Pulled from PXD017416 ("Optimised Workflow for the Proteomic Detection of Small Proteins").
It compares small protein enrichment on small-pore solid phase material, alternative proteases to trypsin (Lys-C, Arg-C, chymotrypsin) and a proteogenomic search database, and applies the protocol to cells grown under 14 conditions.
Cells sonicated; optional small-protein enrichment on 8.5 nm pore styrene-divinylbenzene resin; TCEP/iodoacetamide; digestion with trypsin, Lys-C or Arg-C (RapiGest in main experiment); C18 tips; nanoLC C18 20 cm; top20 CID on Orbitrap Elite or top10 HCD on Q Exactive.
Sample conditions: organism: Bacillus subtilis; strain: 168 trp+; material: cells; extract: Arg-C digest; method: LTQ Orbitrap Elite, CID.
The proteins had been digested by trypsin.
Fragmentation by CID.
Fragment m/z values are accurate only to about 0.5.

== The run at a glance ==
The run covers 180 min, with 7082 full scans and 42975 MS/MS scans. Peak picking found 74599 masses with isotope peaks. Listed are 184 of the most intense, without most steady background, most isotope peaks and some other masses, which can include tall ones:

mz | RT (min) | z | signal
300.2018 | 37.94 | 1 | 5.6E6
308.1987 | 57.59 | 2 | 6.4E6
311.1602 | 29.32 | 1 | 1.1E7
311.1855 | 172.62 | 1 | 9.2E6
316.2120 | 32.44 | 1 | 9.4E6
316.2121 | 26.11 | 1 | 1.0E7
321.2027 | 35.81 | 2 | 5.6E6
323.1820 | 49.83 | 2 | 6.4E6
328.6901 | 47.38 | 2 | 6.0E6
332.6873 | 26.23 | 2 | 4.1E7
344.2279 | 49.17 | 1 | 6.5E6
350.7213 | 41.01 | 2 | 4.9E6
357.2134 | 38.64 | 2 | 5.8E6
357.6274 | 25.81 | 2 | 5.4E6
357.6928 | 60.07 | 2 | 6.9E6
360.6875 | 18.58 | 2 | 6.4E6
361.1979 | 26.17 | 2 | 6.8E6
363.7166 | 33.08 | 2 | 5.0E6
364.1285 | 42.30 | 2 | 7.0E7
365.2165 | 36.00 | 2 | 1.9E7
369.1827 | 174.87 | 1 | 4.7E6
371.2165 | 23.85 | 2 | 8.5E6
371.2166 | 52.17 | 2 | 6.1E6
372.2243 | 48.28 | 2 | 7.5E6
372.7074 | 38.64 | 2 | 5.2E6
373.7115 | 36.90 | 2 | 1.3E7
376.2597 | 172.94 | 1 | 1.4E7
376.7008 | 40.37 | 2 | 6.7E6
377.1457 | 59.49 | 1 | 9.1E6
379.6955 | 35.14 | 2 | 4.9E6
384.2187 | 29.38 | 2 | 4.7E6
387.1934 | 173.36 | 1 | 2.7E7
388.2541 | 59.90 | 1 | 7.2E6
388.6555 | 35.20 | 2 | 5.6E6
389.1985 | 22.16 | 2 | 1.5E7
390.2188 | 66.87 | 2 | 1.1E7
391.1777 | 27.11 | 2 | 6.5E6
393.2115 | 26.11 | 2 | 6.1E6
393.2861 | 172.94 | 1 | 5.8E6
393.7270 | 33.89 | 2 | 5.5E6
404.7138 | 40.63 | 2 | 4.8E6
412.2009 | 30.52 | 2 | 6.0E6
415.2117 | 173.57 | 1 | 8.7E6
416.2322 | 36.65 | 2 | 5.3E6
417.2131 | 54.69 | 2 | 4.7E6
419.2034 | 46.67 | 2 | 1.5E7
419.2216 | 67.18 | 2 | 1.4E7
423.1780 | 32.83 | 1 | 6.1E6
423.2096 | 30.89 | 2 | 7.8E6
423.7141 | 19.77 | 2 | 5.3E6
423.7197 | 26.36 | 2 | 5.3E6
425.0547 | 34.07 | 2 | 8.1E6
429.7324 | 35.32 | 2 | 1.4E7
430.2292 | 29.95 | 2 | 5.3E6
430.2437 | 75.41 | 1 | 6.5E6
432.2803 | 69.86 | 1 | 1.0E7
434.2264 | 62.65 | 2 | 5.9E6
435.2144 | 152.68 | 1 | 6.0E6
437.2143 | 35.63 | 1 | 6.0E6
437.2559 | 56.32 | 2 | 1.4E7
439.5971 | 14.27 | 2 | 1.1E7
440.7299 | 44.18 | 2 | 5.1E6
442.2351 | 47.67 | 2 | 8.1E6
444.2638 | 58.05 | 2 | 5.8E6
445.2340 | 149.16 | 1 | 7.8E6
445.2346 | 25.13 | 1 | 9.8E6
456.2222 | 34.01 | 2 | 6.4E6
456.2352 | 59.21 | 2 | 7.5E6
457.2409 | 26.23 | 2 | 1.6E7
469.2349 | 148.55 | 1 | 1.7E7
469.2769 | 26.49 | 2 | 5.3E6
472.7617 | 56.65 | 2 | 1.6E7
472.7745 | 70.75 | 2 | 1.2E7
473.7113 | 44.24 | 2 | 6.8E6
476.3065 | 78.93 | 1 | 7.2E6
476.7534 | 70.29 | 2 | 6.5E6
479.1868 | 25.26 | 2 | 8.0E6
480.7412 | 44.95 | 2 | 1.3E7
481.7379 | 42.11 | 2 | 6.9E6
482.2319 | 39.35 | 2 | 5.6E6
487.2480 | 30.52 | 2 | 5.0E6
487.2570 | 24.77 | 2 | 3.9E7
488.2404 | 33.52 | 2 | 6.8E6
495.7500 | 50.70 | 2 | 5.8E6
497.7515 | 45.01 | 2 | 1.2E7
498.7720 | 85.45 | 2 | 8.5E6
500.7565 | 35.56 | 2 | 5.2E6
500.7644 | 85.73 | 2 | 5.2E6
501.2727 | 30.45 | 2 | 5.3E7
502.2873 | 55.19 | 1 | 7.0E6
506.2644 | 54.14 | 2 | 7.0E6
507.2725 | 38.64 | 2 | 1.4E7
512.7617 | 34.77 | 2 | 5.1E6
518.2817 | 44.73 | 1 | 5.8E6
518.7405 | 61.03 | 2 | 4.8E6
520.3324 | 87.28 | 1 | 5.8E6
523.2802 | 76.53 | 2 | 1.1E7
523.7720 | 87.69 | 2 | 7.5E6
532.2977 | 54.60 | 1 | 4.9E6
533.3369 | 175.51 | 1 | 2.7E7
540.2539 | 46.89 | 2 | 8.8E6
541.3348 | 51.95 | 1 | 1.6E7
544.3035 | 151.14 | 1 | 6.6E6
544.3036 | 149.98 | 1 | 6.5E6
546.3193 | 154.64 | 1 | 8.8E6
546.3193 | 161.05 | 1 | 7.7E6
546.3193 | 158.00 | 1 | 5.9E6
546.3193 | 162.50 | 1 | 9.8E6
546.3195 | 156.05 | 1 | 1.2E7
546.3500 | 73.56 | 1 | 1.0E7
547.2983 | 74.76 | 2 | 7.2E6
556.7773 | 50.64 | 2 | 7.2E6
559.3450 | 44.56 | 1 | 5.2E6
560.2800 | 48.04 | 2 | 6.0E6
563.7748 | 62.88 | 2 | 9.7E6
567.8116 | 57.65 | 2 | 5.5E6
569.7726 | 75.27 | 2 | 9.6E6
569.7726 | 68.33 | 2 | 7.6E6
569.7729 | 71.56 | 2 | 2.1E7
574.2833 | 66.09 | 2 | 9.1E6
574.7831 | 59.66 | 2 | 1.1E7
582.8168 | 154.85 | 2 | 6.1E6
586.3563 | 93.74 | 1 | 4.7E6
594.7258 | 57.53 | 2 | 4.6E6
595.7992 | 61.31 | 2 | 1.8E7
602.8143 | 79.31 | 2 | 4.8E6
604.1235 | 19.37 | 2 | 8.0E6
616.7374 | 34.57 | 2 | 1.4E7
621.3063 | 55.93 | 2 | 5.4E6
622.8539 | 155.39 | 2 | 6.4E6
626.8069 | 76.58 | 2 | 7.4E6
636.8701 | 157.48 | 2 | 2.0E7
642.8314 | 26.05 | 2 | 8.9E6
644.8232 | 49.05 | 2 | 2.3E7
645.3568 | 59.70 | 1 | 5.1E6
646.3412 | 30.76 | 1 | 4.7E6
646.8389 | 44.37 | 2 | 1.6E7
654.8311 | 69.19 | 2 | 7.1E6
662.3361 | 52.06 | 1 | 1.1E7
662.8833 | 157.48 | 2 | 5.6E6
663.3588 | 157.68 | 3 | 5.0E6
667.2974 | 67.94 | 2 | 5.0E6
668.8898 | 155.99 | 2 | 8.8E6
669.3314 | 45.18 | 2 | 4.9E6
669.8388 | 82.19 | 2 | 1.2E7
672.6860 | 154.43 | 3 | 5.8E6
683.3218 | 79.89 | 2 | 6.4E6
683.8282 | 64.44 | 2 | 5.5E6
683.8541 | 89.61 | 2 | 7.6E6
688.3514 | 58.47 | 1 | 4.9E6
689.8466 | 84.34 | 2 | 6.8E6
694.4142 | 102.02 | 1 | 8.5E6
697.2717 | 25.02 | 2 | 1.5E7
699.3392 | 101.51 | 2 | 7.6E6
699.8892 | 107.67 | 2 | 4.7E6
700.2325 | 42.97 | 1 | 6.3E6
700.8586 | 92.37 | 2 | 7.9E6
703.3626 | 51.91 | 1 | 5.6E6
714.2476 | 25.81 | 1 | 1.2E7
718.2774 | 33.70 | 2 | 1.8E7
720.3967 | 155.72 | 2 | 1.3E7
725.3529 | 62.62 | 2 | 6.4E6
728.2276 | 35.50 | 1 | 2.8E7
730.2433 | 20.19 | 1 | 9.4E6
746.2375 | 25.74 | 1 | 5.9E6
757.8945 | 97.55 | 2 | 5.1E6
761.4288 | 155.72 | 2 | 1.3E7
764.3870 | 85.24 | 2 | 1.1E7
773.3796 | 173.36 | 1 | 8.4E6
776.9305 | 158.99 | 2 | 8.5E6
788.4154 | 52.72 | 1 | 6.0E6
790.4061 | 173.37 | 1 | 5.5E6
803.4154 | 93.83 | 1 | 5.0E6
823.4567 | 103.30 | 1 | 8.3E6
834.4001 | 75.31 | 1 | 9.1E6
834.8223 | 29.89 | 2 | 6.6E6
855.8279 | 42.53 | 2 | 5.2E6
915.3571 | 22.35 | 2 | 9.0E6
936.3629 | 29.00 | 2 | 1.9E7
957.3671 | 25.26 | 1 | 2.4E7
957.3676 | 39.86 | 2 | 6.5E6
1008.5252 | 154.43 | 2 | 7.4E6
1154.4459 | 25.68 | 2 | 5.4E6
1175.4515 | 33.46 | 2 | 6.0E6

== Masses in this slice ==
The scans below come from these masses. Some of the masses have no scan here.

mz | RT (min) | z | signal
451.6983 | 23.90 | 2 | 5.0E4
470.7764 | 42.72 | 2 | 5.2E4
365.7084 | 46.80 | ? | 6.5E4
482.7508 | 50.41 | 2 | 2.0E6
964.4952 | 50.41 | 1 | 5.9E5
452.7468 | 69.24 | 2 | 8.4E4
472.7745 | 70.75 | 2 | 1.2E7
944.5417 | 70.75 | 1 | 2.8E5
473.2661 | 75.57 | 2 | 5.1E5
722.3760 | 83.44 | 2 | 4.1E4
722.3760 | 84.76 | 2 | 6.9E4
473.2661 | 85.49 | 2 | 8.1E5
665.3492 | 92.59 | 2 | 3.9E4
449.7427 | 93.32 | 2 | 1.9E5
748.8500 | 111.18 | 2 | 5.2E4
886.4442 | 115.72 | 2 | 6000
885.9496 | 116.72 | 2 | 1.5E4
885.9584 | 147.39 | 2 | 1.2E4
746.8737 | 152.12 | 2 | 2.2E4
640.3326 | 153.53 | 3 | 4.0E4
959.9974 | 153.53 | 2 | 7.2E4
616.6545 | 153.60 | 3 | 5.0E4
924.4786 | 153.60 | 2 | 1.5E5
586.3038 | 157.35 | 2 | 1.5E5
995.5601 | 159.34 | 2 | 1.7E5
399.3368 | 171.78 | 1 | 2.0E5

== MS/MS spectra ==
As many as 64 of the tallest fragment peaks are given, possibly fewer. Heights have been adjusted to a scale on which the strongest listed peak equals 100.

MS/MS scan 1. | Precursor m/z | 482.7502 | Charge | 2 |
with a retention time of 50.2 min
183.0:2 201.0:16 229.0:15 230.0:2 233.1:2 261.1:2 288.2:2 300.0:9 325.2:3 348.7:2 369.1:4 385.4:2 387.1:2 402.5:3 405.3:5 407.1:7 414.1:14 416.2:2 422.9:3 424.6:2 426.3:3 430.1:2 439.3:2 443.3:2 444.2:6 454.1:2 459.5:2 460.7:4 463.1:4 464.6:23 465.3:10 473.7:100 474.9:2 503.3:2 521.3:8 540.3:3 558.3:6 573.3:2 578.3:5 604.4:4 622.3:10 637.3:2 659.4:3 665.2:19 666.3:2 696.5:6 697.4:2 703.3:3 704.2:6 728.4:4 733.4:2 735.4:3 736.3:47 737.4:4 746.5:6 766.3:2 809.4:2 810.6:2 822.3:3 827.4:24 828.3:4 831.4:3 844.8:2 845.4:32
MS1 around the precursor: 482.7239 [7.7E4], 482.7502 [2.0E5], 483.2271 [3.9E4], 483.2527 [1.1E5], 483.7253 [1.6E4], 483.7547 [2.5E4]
Ions assigned: b4-H2O = 325.2, y4 = 407.1, b5-H2O = 426.3, b5 = 444.2, precursor-H2O++ = 473.7, y5 = 521.3, b6-H2O = 540.3, b6 = 558.3, y6-H2O = 604.4, y6 = 622.3, b7 = 659.4, b8-H2O = 728.4, y7 = 735.4, b8 = 746.5, y8 = 822.3, b9-H2O = 827.4, b9 = 845.4
Peptide: AASLTNTSVT, 99%

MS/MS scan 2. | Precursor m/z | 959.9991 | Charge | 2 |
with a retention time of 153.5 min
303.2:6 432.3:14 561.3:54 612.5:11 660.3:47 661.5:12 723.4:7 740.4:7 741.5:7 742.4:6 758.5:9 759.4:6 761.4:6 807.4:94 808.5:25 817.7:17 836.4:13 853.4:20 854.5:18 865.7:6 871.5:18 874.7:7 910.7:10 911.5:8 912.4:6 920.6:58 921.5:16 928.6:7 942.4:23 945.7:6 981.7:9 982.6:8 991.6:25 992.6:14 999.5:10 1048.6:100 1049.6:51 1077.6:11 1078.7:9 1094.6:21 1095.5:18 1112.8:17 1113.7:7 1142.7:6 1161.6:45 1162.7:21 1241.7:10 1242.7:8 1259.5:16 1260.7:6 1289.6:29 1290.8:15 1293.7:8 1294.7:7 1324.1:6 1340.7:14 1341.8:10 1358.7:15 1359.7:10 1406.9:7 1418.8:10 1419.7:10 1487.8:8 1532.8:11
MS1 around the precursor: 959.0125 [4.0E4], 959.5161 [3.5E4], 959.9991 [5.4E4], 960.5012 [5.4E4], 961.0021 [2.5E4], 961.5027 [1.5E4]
Ions assigned: y2 = 303.2, y3 = 432.3, y4 = 561.3, y5 = 660.3, y5 iso1 = 661.5, b7-H2O = 740.4, b7-NH3 = 741.5, b7 = 758.5, y6 = 807.4, y6 iso1 = 808.5, y14++ = 817.7, b8-H2O = 853.4, b8 = 871.5, y7 = 920.6, y7 iso1 = 921.5, b9 = 928.6, y8 = 991.6, y8 iso1 = 992.6, b10 = 999.5, y9 = 1048.6, y9 iso1 = 1049.6, b11-H2O = 1094.6, b11-H2O iso1 = 1095.5, y10 = 1161.6, y10 iso1 = 1162.7, b12-H2O = 1241.7, b12-H2O iso1 = 1242.7, y11 = 1289.6, y11 iso1 = 1290.8, b13-H2O = 1340.7, b13-H2O iso1 = 1341.8, b13 = 1358.7, b13 iso1 = 1359.7, y12 = 1418.8, y12 iso1 = 1419.7, b14 = 1487.8, y13 = 1532.8
Peptide: ATITNEQLGALFVEEQR, 99%

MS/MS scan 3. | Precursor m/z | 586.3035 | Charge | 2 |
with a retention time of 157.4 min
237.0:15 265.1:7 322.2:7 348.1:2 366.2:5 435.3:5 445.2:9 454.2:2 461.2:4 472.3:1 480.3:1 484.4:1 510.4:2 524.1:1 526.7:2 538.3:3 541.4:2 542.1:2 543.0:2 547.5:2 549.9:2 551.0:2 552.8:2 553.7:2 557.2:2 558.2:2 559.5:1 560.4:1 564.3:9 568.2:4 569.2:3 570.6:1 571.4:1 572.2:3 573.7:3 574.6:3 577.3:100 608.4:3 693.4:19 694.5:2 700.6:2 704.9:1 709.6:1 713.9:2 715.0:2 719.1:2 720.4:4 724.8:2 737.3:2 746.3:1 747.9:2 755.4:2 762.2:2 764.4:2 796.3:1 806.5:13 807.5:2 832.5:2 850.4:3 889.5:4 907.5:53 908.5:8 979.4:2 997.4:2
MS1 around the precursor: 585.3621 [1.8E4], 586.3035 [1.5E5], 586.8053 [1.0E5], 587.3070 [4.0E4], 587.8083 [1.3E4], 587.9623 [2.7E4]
Ions assigned: a2 = 237.0, b2 = 265.1, y2 = 322.2, b3 = 366.2, y3 = 435.3, y7-H2O++ = 445.2, b4-H2O = 461.2, y4 = 564.3, precursor-H2O++ = 577.3, b5 = 608.4, y5 = 693.4, y5 iso1 = 694.5, y6 = 806.5, y6 iso1 = 807.5, b7-H2O = 832.5, b7 = 850.4, y7-H2O = 889.5, y7 = 907.5, y7 iso1 = 908.5, b8-H2O = 979.4
Peptide: TYTLEELFR, 99%

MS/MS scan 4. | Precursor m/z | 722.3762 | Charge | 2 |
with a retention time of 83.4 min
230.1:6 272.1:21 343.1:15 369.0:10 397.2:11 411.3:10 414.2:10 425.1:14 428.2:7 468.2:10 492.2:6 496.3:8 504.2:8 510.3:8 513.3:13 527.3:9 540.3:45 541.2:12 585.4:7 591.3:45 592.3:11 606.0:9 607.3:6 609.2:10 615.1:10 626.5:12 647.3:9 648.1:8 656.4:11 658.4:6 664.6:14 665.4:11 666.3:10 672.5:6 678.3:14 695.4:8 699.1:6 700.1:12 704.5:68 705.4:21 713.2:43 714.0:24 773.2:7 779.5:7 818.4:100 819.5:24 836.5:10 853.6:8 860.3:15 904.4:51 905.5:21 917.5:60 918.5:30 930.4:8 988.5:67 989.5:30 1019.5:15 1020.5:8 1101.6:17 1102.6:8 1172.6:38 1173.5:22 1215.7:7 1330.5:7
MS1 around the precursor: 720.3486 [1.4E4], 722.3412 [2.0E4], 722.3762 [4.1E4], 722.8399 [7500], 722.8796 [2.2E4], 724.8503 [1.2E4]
Ions assigned: b3 = 343.1, a4 = 428.2, y4 = 504.2, b5-NH3 = 510.3, b5 = 527.3, y5 = 591.3, y5 iso1 = 592.3, b6 = 626.5, y6 = 704.5, y6 iso1 = 705.4, precursor-H2O++ = 713.2, y7 = 818.4, y7 iso1 = 819.5, b8-NH3 = 836.5, b8 = 853.6, y8 = 917.5, y8 iso1 = 918.5, y9 = 988.5, y9 iso1 = 989.5, y10 = 1101.6, y10 iso1 = 1102.6, y11 = 1215.7
Peptide: IDNLAVNLSNENK, 99%

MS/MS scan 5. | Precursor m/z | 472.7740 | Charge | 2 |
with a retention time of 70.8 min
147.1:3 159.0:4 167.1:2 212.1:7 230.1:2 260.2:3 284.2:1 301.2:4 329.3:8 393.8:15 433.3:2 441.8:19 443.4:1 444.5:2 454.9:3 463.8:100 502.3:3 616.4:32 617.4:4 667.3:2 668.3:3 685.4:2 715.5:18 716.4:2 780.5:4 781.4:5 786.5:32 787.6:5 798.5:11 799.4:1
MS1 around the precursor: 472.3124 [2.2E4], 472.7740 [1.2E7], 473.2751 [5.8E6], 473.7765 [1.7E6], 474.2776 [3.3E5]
Ions assigned: y1 = 147.1, b2 = 159.0, b3-H2O = 212.1, b3 = 230.1, y2 = 260.2, a4 = 301.2, b4 = 329.3, y7++ = 393.8, precursor-H2O++ = 463.8, y4 = 502.3, y5 = 616.4, y5 iso1 = 617.4, b7-NH3 = 668.3, b7 = 685.4, y6 = 715.5, y6 iso1 = 716.4, b8-H2O = 780.5, b8-NH3 = 781.4, y7 = 786.5, y7 iso1 = 787.6, b8 = 798.5, b8 iso1 = 799.4
Peptide: GTAVNELIK, 99%

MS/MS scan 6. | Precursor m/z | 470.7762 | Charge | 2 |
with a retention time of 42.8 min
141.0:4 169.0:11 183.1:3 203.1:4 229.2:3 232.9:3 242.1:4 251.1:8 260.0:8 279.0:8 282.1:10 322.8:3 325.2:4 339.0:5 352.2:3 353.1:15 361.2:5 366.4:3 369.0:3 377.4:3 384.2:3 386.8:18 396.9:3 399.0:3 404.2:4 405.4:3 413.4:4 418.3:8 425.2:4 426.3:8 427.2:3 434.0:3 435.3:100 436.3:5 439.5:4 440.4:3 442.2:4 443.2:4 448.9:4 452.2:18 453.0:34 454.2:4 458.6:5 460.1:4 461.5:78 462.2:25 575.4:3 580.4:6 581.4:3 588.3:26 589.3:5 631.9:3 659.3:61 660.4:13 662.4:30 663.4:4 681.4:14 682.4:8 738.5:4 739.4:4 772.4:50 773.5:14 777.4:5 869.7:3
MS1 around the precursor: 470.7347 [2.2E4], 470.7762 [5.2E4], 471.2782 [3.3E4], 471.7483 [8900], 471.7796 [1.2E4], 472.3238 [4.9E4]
Ions assigned: a2 = 141.0, b2 = 169.0, y2 = 203.1, y3-H2O = 242.1, y3 = 260.0, b3 = 282.1, a4 = 325.2, b4 = 353.1, y4 = 361.2, y8++ = 386.8, y9-H2O++ = 426.3, y9++ = 435.3, y5-H2O = 442.2, y5 = 460.1, precursor-H2O++ = 461.5, b6 = 580.4, b6 iso1 = 581.4, y6 = 588.3, y6 iso1 = 589.3, y7 = 659.3, y7 iso1 = 660.4, b7 = 681.4, b7 iso1 = 682.4, b8 = 738.5, y8 = 772.4, y8 iso1 = 773.5
Peptide: APIAKVTGPS, 99%

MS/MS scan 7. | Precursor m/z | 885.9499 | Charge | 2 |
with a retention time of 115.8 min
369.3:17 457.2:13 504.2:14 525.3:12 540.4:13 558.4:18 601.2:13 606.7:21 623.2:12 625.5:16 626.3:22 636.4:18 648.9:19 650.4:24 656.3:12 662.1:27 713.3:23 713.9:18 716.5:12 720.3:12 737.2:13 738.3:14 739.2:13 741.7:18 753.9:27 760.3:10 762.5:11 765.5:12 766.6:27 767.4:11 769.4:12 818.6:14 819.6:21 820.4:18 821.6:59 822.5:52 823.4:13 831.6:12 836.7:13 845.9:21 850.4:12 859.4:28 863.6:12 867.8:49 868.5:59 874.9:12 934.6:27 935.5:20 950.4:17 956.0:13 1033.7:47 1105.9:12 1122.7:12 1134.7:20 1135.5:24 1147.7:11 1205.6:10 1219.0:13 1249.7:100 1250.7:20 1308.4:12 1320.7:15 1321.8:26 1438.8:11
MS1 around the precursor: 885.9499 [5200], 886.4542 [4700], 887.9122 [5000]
Ions assigned: y12++ = 625.5, y6 = 650.4, b7-H2O = 720.3, b7 = 738.3, y8 = 821.6, y9 = 934.6, y9 iso1 = 935.5, b9 = 950.4, y10 = 1033.7, y11 = 1134.7, y12 = 1249.7, y12 iso1 = 1250.7, y13 = 1320.7
Peptide: YGTEAN(+0.98)TVIGNAGYVLK, 75%; or YGTEANTVIGN(+0.98)AGYVLK, 15%

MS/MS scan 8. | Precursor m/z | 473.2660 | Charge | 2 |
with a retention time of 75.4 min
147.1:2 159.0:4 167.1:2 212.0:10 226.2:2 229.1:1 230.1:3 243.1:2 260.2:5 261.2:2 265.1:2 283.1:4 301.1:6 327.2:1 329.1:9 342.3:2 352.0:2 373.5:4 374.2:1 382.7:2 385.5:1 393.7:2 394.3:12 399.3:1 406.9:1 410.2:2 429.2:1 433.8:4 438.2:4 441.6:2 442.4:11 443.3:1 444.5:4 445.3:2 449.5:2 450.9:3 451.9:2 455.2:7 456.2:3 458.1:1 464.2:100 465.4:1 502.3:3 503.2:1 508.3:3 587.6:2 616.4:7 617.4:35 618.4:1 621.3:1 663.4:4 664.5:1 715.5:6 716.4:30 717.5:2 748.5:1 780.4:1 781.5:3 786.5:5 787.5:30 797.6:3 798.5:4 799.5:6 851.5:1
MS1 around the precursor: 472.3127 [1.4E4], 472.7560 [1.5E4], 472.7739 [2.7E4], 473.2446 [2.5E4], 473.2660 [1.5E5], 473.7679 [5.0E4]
Compared with scan 5, this peptide measures about 0.98 Da heavier. Recurring here: that scan's b2, b3, b4, y1, y2 and y4.
Ions assigned: y1 = 147.1, b2 = 159.0, b3-H2O = 212.0, b3 = 230.1, y2 = 260.2, b4 = 329.1, y3 = 373.5, y7++ = 394.3, precursor-H2O++ = 464.2, y4 = 502.3, y4 iso1 = 503.2, y5 = 617.4, y5 iso1 = 618.4, y6 = 716.4, y6 iso1 = 717.5, b8-H2O = 781.5, y7 = 787.5, b8 = 799.5
Peptide: GTAVN(+0.98)ELIK, 75%; or none of these, 25%

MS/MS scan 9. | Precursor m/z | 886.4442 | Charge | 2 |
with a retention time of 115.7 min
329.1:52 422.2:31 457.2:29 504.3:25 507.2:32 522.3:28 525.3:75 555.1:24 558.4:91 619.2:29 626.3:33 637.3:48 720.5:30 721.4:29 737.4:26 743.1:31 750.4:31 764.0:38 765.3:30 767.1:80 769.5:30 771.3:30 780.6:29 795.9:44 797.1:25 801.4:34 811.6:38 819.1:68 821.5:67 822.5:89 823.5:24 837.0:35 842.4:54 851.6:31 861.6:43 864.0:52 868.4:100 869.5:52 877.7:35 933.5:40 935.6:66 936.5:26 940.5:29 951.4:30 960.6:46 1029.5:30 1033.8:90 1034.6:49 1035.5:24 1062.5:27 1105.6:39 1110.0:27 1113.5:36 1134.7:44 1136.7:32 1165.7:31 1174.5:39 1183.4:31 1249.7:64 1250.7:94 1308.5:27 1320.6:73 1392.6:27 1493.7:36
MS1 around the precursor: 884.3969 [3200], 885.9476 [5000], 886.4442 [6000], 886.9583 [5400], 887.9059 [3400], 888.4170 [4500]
Ions assigned: b5-H2O = 504.3, b5 = 522.3, b6-H2O = 619.2, b6 = 637.3, y7 = 765.3, y8 = 822.5, y8 iso1 = 823.5, precursor-H2O++ = 877.7, y9 = 935.6, y9 iso1 = 936.5, y10 = 1034.6, y10 iso1 = 1035.5, y12 = 1250.7
Peptide: YGTEAN(+0.98)TVIGN(+0.98)AGYVLK, 25%; or YGTEAN(+0.98)TVIGNAGYVLK as its M+1 isotope, 15%; or none of these, 60%

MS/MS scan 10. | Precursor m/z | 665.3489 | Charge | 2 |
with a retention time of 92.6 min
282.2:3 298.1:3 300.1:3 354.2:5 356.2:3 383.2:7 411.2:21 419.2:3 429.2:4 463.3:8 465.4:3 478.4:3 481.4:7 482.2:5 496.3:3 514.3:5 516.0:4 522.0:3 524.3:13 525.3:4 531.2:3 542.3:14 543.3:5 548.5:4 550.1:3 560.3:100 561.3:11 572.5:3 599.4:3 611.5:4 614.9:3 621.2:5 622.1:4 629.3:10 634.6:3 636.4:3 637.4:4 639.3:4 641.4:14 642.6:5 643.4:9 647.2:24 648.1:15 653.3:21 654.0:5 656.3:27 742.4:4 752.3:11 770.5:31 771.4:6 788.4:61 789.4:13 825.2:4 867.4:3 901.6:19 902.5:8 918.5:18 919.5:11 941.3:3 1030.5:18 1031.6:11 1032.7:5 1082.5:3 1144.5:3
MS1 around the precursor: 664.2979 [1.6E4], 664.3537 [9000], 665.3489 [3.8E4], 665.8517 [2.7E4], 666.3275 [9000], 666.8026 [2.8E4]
Ions assigned: b3-H2O = 282.2, b3 = 300.1, b4-H2O = 411.2, b4 = 429.2, y4 = 463.3, a5 = 514.3, b5-H2O = 524.3, b5-H2O iso1 = 525.3, b5 = 542.3, y5 = 560.3, y5 iso1 = 561.3, y6-H2O = 641.4, y6-H2O iso1 = 642.6, b6-H2O = 653.3, precursor-H2O++ = 656.3, a7 = 742.4, b7-H2O = 752.3, b7 = 770.5, y7 = 788.4, y7 iso1 = 789.4, b8 = 867.4, y8 = 901.6, y8 iso1 = 902.5, y9 = 1030.5, y9 iso1 = 1031.6, b10 = 1082.5
Peptide: EGIEIEVPSQTK, 99%

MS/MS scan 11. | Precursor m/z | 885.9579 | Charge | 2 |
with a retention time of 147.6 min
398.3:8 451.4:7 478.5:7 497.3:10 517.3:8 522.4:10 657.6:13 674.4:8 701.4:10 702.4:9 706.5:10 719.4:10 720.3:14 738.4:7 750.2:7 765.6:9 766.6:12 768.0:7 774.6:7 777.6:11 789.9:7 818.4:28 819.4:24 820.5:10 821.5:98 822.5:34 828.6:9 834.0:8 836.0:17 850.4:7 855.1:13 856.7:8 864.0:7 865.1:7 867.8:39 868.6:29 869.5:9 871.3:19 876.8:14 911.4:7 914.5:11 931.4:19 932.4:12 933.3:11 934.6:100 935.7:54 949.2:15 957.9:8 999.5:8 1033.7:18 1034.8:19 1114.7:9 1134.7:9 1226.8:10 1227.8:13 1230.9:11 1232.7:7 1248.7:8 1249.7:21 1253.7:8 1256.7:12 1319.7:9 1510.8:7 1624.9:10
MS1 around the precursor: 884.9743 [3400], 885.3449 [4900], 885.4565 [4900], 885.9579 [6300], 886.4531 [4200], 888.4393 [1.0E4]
Ions assigned: b4 = 451.4, y10++ = 517.3, y4 = 522.4, b7-H2O = 719.4, b7-NH3 = 720.3, y15-H2O++ = 766.6, b8-H2O = 818.4, y8 = 821.5, y8 iso1 = 822.5, b9-H2O = 931.4, y9 = 934.6, y9 iso1 = 935.7, y10 = 1033.7, y11 = 1134.7, y12 = 1248.7, y13 = 1319.7, b15 = 1510.8
Peptide: YGTEANTVIGNAGYVLK as its M+1 isotope, 99%

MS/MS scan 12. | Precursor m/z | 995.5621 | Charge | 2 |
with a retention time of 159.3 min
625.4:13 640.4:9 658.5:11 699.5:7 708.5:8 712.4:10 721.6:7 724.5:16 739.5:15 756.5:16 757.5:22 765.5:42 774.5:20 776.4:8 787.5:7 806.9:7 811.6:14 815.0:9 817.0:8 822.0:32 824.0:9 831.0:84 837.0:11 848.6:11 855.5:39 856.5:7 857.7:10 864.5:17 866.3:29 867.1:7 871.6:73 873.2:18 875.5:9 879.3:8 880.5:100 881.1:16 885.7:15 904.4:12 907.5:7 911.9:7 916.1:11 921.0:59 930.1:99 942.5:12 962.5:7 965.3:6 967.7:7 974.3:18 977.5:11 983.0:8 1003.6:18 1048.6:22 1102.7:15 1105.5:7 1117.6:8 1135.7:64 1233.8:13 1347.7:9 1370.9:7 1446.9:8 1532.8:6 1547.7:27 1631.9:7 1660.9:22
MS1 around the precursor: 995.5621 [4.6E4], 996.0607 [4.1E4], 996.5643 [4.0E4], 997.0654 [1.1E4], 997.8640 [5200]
Ions assigned: y6-H2O = 625.4, b6-H2O = 640.4, b6 = 658.5, b7-H2O = 739.5, b7 = 757.5, b14++ = 774.5, b15++ = 831.0, y8 = 855.5, y8 iso1 = 856.5, b16++ = 880.5, b8 = 885.7, b17++ = 930.1, y9 = 942.5, b9 = 1048.6, y10 = 1105.5, b10-H2O = 1117.6, b10 = 1135.7, y11 = 1233.8, b12 = 1347.7, b14 = 1547.7, b15 = 1660.9
Peptide: SVTQEIVKYSPDSIIVVL, 99%

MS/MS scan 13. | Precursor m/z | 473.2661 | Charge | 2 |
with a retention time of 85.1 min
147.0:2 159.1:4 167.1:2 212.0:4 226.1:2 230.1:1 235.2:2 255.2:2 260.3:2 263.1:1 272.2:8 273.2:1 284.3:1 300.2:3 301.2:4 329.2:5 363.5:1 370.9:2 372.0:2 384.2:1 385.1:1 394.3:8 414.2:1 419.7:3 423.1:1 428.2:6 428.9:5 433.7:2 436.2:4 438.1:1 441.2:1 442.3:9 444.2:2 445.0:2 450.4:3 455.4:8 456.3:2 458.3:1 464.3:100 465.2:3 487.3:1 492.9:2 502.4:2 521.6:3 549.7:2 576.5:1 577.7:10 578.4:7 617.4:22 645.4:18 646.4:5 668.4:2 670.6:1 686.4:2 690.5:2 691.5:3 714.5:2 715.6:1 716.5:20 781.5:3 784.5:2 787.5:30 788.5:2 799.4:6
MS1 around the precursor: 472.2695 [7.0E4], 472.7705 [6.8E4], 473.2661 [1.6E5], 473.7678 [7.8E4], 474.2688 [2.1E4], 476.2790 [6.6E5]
Compared with scan 5, the neutral mass is about 0.98 Da heavier. The peaks in common include that scan's b2, b4 and y2.
Ions assigned: b2 = 159.1, b3-H2O = 212.0, y2 = 260.3, a4 = 301.2, b4 = 329.2, y7++ = 394.3, precursor-H2O++ = 464.3, y5 = 617.4, b7-H2O = 668.4, b7 = 686.4, y6 = 716.5, b8-H2O = 781.5, y7 = 787.5, y7 iso1 = 788.5, b8 = 799.4
Peptide: GTAVN(+0.98)ELIK, 99%

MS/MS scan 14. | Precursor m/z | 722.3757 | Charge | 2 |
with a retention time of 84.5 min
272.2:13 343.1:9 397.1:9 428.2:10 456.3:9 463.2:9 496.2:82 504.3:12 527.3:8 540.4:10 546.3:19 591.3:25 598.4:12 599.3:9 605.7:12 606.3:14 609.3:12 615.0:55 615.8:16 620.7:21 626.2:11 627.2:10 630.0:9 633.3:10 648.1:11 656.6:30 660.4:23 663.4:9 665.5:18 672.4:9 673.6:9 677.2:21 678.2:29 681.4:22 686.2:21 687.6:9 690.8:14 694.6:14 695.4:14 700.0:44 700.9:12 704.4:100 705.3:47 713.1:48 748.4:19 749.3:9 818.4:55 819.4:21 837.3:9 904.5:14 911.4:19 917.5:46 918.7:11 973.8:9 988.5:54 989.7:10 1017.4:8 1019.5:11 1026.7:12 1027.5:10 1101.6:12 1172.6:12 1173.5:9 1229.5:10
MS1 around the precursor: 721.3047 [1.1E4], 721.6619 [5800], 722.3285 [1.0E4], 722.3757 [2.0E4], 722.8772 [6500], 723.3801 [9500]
Same precursor as scan 4. Shared peaks include that scan's b5, y4, y5, y6, y7, y8, y9 and y10.
Ions assigned: b3 = 343.1, b4 = 456.3, y4 = 504.3, b5 = 527.3, y5 = 591.3, a6 = 598.4, b6-NH3 = 609.3, y6 = 704.4, y6 iso1 = 705.3, precursor-H2O++ = 713.1, y7 = 818.4, y7 iso1 = 819.4, y8 = 917.5, y8 iso1 = 918.7, y9 = 988.5, y9 iso1 = 989.7, y10 = 1101.6
Peptide: IDNLAVNLSNENK, 99%

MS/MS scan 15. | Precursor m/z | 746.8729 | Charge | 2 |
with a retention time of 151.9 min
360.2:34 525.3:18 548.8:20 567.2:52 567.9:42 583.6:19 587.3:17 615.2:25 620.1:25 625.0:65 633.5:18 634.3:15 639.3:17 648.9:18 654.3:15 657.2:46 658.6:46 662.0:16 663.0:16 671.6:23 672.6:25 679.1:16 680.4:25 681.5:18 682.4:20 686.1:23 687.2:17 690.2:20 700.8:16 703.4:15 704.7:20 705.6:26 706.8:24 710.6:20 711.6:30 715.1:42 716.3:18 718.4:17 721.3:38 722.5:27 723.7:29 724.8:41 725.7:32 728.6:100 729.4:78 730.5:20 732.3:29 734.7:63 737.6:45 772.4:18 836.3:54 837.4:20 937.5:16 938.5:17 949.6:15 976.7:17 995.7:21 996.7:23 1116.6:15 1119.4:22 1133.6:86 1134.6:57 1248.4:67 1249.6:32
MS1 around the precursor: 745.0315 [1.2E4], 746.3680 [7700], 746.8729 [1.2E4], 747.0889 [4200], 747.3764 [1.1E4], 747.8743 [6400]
Ions assigned: b3 = 360.2, y10++ = 567.2, y11++ = 625.0, b6-H2O = 639.3, b6 = 657.2, y6-H2O = 703.4, y6 = 721.3, precursor-H2O++ = 737.6, b7 = 772.4, y7 = 836.3, y7 iso1 = 837.4, y8 = 949.6, b10 = 1119.4, y10 = 1133.6, y10 iso1 = 1134.6, y11 = 1248.4, y11 iso1 = 1249.6
Peptide: MLDPSIDSLM(+15.99)NKL, 99%

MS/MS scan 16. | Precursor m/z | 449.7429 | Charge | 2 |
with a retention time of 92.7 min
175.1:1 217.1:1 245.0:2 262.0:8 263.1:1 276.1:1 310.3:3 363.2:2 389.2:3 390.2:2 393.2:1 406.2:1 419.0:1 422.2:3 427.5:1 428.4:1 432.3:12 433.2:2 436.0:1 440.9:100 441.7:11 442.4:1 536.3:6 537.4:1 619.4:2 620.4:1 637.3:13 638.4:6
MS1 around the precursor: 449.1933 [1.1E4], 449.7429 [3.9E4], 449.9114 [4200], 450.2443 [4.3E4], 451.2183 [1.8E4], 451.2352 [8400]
Ions assigned: b2 = 262.0, y5-H2O++ = 310.3, b3 = 363.2, y3 = 389.2, precursor-H2O++ = 440.9, y4 = 536.3, y4 iso1 = 537.4, y5 = 637.3, y5 iso1 = 638.4
Peptide: FNTFTLR, 95%

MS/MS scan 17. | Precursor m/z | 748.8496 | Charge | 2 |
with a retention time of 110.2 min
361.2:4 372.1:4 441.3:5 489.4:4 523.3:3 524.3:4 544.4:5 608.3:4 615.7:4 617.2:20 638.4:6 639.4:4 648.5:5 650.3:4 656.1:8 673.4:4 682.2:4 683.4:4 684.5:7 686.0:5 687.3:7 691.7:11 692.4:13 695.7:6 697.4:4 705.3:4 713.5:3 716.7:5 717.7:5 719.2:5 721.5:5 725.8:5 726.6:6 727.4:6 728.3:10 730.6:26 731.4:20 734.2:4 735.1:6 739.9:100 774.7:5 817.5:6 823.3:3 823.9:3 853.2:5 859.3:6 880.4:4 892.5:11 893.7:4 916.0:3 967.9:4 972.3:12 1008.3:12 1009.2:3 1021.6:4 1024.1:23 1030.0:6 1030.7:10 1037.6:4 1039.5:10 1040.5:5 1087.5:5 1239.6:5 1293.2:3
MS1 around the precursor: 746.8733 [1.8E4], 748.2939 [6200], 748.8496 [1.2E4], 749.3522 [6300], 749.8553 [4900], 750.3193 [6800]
Ions assigned: y2 = 361.2, y3 = 489.4, y4 = 617.2, y5-NH3 = 728.3, b6-H2O = 734.2, precursor-H2O++ = 739.9, b7 = 880.4, y6 = 892.5, b8 = 1008.3, b8 iso1 = 1009.2, y7 = 1039.5, y7 iso1 = 1040.5, y9 = 1239.6
Peptide: QEAEFFQQQWR, 99%

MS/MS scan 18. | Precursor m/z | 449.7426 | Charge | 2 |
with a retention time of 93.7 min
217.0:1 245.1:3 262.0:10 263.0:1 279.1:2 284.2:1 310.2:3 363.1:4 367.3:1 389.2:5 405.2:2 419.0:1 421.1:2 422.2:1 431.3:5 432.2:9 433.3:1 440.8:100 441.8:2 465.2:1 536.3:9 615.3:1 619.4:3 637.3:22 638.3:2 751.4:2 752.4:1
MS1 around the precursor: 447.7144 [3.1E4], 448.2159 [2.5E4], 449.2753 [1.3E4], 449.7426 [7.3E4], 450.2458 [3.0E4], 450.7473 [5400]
Same precursor as scan 16. The peaks in common include scan 16's b2, b3, y3, y4 and y5.
Ions assigned: b2-NH3 = 245.1, b2 = 262.0, y5-H2O++ = 310.2, b3 = 363.1, y3 = 389.2, precursor-H2O++ = 440.8, y4 = 536.3, y5-H2O = 619.4, y5 = 637.3, y5 iso1 = 638.3
Peptide: FNTFTLR, 98%

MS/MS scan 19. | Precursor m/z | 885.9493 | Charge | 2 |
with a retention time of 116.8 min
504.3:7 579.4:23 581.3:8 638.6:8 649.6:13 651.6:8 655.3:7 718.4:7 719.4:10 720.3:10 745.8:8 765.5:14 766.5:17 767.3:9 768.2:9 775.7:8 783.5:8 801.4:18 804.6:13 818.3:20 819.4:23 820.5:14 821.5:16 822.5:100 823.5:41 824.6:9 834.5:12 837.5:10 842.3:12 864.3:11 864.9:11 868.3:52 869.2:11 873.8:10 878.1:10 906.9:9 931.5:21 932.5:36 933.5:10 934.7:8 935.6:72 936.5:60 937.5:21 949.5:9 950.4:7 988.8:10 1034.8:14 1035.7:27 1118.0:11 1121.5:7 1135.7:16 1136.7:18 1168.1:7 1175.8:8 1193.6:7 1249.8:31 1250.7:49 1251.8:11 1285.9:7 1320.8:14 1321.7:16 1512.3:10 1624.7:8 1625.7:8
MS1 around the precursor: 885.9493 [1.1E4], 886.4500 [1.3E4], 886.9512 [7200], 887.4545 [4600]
Ions assigned: b5-H2O = 504.3, y5 = 579.4, b7-H2O = 719.4, b7-NH3 = 720.3, y7 = 765.5, y16++ = 804.6, b8-H2O = 818.3, b8-NH3 = 819.4, b8-NH3 iso1 = 820.5, y8 = 822.5, y8 iso1 = 823.5, b9-H2O = 931.5, b9-NH3 = 932.5, b9-NH3 iso1 = 933.5, y9 = 935.6, b9 = 949.5, y10 = 1034.8, b11 = 1121.5, y11 = 1135.7, y12 = 1249.8, y13 = 1320.8, b16 = 1624.7, b16 iso1 = 1625.7
Peptide: YGTEANTVIGN(+0.98)AGYVLK, 95%

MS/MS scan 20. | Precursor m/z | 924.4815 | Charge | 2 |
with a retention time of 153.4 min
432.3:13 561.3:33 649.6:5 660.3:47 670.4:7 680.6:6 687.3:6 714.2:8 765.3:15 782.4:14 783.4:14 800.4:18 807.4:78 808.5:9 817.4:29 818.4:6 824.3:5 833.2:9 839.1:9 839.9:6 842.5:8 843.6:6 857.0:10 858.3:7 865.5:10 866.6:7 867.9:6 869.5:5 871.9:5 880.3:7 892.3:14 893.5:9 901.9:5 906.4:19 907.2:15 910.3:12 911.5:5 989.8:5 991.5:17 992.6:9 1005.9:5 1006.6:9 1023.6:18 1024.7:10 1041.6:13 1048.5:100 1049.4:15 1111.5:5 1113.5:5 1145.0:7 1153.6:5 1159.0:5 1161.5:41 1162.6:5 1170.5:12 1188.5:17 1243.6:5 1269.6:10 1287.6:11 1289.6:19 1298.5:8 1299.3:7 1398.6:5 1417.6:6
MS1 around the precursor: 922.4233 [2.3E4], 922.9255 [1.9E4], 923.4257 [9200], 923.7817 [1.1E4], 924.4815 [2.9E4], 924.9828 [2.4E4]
Relative to scan 2, the neutral mass is about 71.04 Da lighter. The peaks in common include scan 2's y4, y5, y6, y8, y9, y10, y11 and y14++. Moved by the same mass: scan 2's b7 to 687.3 (b6 here), b8 to 800.4 (b7 here), b13 to 1287.6 (b12 here).
Ions assigned: y3 = 432.3, y4 = 561.3, y5 = 660.3, b6-NH3 = 670.4, b6 = 687.3, b7-H2O = 782.4, b7-NH3 = 783.4, b7 = 800.4, y6 = 807.4, y6 iso1 = 808.5, y14++ = 817.4, y8 = 991.5, y8 iso1 = 992.6, b10-H2O = 1023.6, b10-H2O iso1 = 1024.7, b10 = 1041.6, y9 = 1048.5, y9 iso1 = 1049.4, y10 = 1161.5, y10 iso1 = 1162.6, b11-H2O = 1170.5, b11 = 1188.5, b12-H2O = 1269.6, b12 = 1287.6, y11 = 1289.6
Peptide: TITNEQLGALFVEEQR, 99%

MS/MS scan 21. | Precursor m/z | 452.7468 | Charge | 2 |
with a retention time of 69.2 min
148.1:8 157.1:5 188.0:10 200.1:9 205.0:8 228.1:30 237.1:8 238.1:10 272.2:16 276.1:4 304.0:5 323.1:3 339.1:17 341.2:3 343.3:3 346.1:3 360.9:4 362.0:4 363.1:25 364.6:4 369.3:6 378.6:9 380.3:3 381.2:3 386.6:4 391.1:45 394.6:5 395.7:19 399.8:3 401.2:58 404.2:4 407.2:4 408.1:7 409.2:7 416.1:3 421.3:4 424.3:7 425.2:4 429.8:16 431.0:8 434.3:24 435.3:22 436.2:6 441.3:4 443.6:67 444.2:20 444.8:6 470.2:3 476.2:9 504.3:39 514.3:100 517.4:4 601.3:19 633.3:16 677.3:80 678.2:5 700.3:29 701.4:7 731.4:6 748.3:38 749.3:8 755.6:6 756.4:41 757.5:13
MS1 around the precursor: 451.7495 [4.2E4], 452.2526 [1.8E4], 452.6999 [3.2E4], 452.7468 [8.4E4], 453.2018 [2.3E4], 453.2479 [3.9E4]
Ions assigned: y1-H2O = 157.1, a3 = 200.1, b3 = 228.1, y2 = 272.2, y5++ = 339.1, b4 = 391.1, y6++ = 395.7, y3 = 401.2, precursor-H2O++ = 443.6, a5 = 476.2, b5 = 504.3, y4 = 514.3, b6 = 633.3, y5 = 677.3, y5 iso1 = 678.2
Peptide: GGLYIEPR, 99%

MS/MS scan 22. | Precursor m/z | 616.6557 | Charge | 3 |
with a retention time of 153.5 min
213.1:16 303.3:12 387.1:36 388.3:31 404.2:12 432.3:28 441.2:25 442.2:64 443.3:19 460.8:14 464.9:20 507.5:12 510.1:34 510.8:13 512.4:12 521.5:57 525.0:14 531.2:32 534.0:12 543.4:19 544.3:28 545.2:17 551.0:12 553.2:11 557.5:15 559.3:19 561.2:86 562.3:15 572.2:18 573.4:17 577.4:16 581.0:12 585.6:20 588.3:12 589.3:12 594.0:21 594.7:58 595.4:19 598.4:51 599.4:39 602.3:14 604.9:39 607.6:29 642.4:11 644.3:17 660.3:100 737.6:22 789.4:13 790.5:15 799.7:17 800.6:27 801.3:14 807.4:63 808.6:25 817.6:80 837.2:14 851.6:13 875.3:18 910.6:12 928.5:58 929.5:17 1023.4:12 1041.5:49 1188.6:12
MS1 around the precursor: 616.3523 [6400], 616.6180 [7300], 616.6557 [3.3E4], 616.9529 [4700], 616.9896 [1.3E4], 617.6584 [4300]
The same neutral mass as scan 20, at another charge and at about the same time. Shared peaks include that scan's b7, b10, b11, y3, y4, y5, y6 and y14++.
Ions assigned: y2 = 303.3, y6++ = 404.2, y3 = 432.3, y7++ = 460.8, b9++ = 464.9, b10-H2O++ = 512.4, b10++ = 521.5, y9++ = 525.0, y4-NH3 = 544.3, b5 = 559.3, y4 = 561.2, y4 iso1 = 562.3, b11++ = 594.7, b12++ = 644.3, y5 = 660.3, y6-H2O = 789.4, y6-NH3 = 790.5, b7 = 800.6, y6 = 807.4, y6 iso1 = 808.6, y14++ = 817.6, b9 = 928.5, b9 iso1 = 929.5, b10 = 1041.5, b11 = 1188.6
Peptide: TITNEQLGALFVEEQR, 99%

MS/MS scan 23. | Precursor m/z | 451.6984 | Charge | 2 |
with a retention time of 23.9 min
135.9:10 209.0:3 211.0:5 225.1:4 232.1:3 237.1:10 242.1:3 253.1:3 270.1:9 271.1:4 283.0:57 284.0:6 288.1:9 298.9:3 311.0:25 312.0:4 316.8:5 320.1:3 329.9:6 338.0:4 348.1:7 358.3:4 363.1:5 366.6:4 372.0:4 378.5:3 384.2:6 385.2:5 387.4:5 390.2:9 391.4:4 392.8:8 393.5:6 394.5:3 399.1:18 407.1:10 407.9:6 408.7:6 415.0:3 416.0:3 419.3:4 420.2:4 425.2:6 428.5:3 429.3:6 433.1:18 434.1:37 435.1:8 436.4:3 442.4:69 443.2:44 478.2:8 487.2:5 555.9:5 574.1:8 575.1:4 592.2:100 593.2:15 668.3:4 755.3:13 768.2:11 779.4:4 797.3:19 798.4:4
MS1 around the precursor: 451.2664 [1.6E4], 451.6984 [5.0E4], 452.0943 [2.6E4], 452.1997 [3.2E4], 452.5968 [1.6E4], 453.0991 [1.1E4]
Ions assigned: immonium Y = 135.9, a2 = 283.0, b2 = 311.0, y3 = 363.1, b6++ = 399.1, b3-H2O = 407.1, b3 = 425.2, precursor-H2O++ = 442.4, y4 = 478.2, y5-H2O = 574.1, y5 = 592.2, y5 iso1 = 593.2, b5 = 668.3, y6 = 755.3, b6 = 797.3, b6 iso1 = 798.4
Peptide: FYNDKES, 99%

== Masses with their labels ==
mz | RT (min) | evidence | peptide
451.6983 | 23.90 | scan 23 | FYNDKES
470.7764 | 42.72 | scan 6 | APIAKVTGPS
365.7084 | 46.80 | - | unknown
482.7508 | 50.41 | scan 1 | AASLTNTSVT
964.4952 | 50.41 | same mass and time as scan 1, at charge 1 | AASLTNTSVT
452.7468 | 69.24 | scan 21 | GGLYIEPR
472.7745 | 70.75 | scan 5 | GTAVNELIK
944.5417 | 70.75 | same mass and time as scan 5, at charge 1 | GTAVNELIK
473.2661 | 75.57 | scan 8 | GTAVN(+0.98)ELIK (uncertain)
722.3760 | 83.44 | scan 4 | IDNLAVNLSNENK
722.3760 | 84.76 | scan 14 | IDNLAVNLSNENK
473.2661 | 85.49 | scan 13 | GTAVN(+0.98)ELIK
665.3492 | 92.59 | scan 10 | EGIEIEVPSQTK
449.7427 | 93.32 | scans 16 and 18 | FNTFTLR
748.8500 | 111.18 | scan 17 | QEAEFFQQQWR
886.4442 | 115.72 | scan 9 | YGTEAN(+0.98)TVIGN(+0.98)AGYVLK (only a guess)
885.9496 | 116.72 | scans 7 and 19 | YGTEANTVIGN(+0.98)AGYVLK
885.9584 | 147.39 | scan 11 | YGTEANTVIGNAGYVLK as its M+1 isotope
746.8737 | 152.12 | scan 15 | MLDPSIDSLM(+15.99)NKL
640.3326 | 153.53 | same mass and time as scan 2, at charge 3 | ATITNEQLGALFVEEQR
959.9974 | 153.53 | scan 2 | ATITNEQLGALFVEEQR
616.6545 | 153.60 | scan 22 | TITNEQLGALFVEEQR
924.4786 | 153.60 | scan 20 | TITNEQLGALFVEEQR
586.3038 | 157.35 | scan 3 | TYTLEELFR
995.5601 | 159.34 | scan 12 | SVTQEIVKYSPDSIIVVL
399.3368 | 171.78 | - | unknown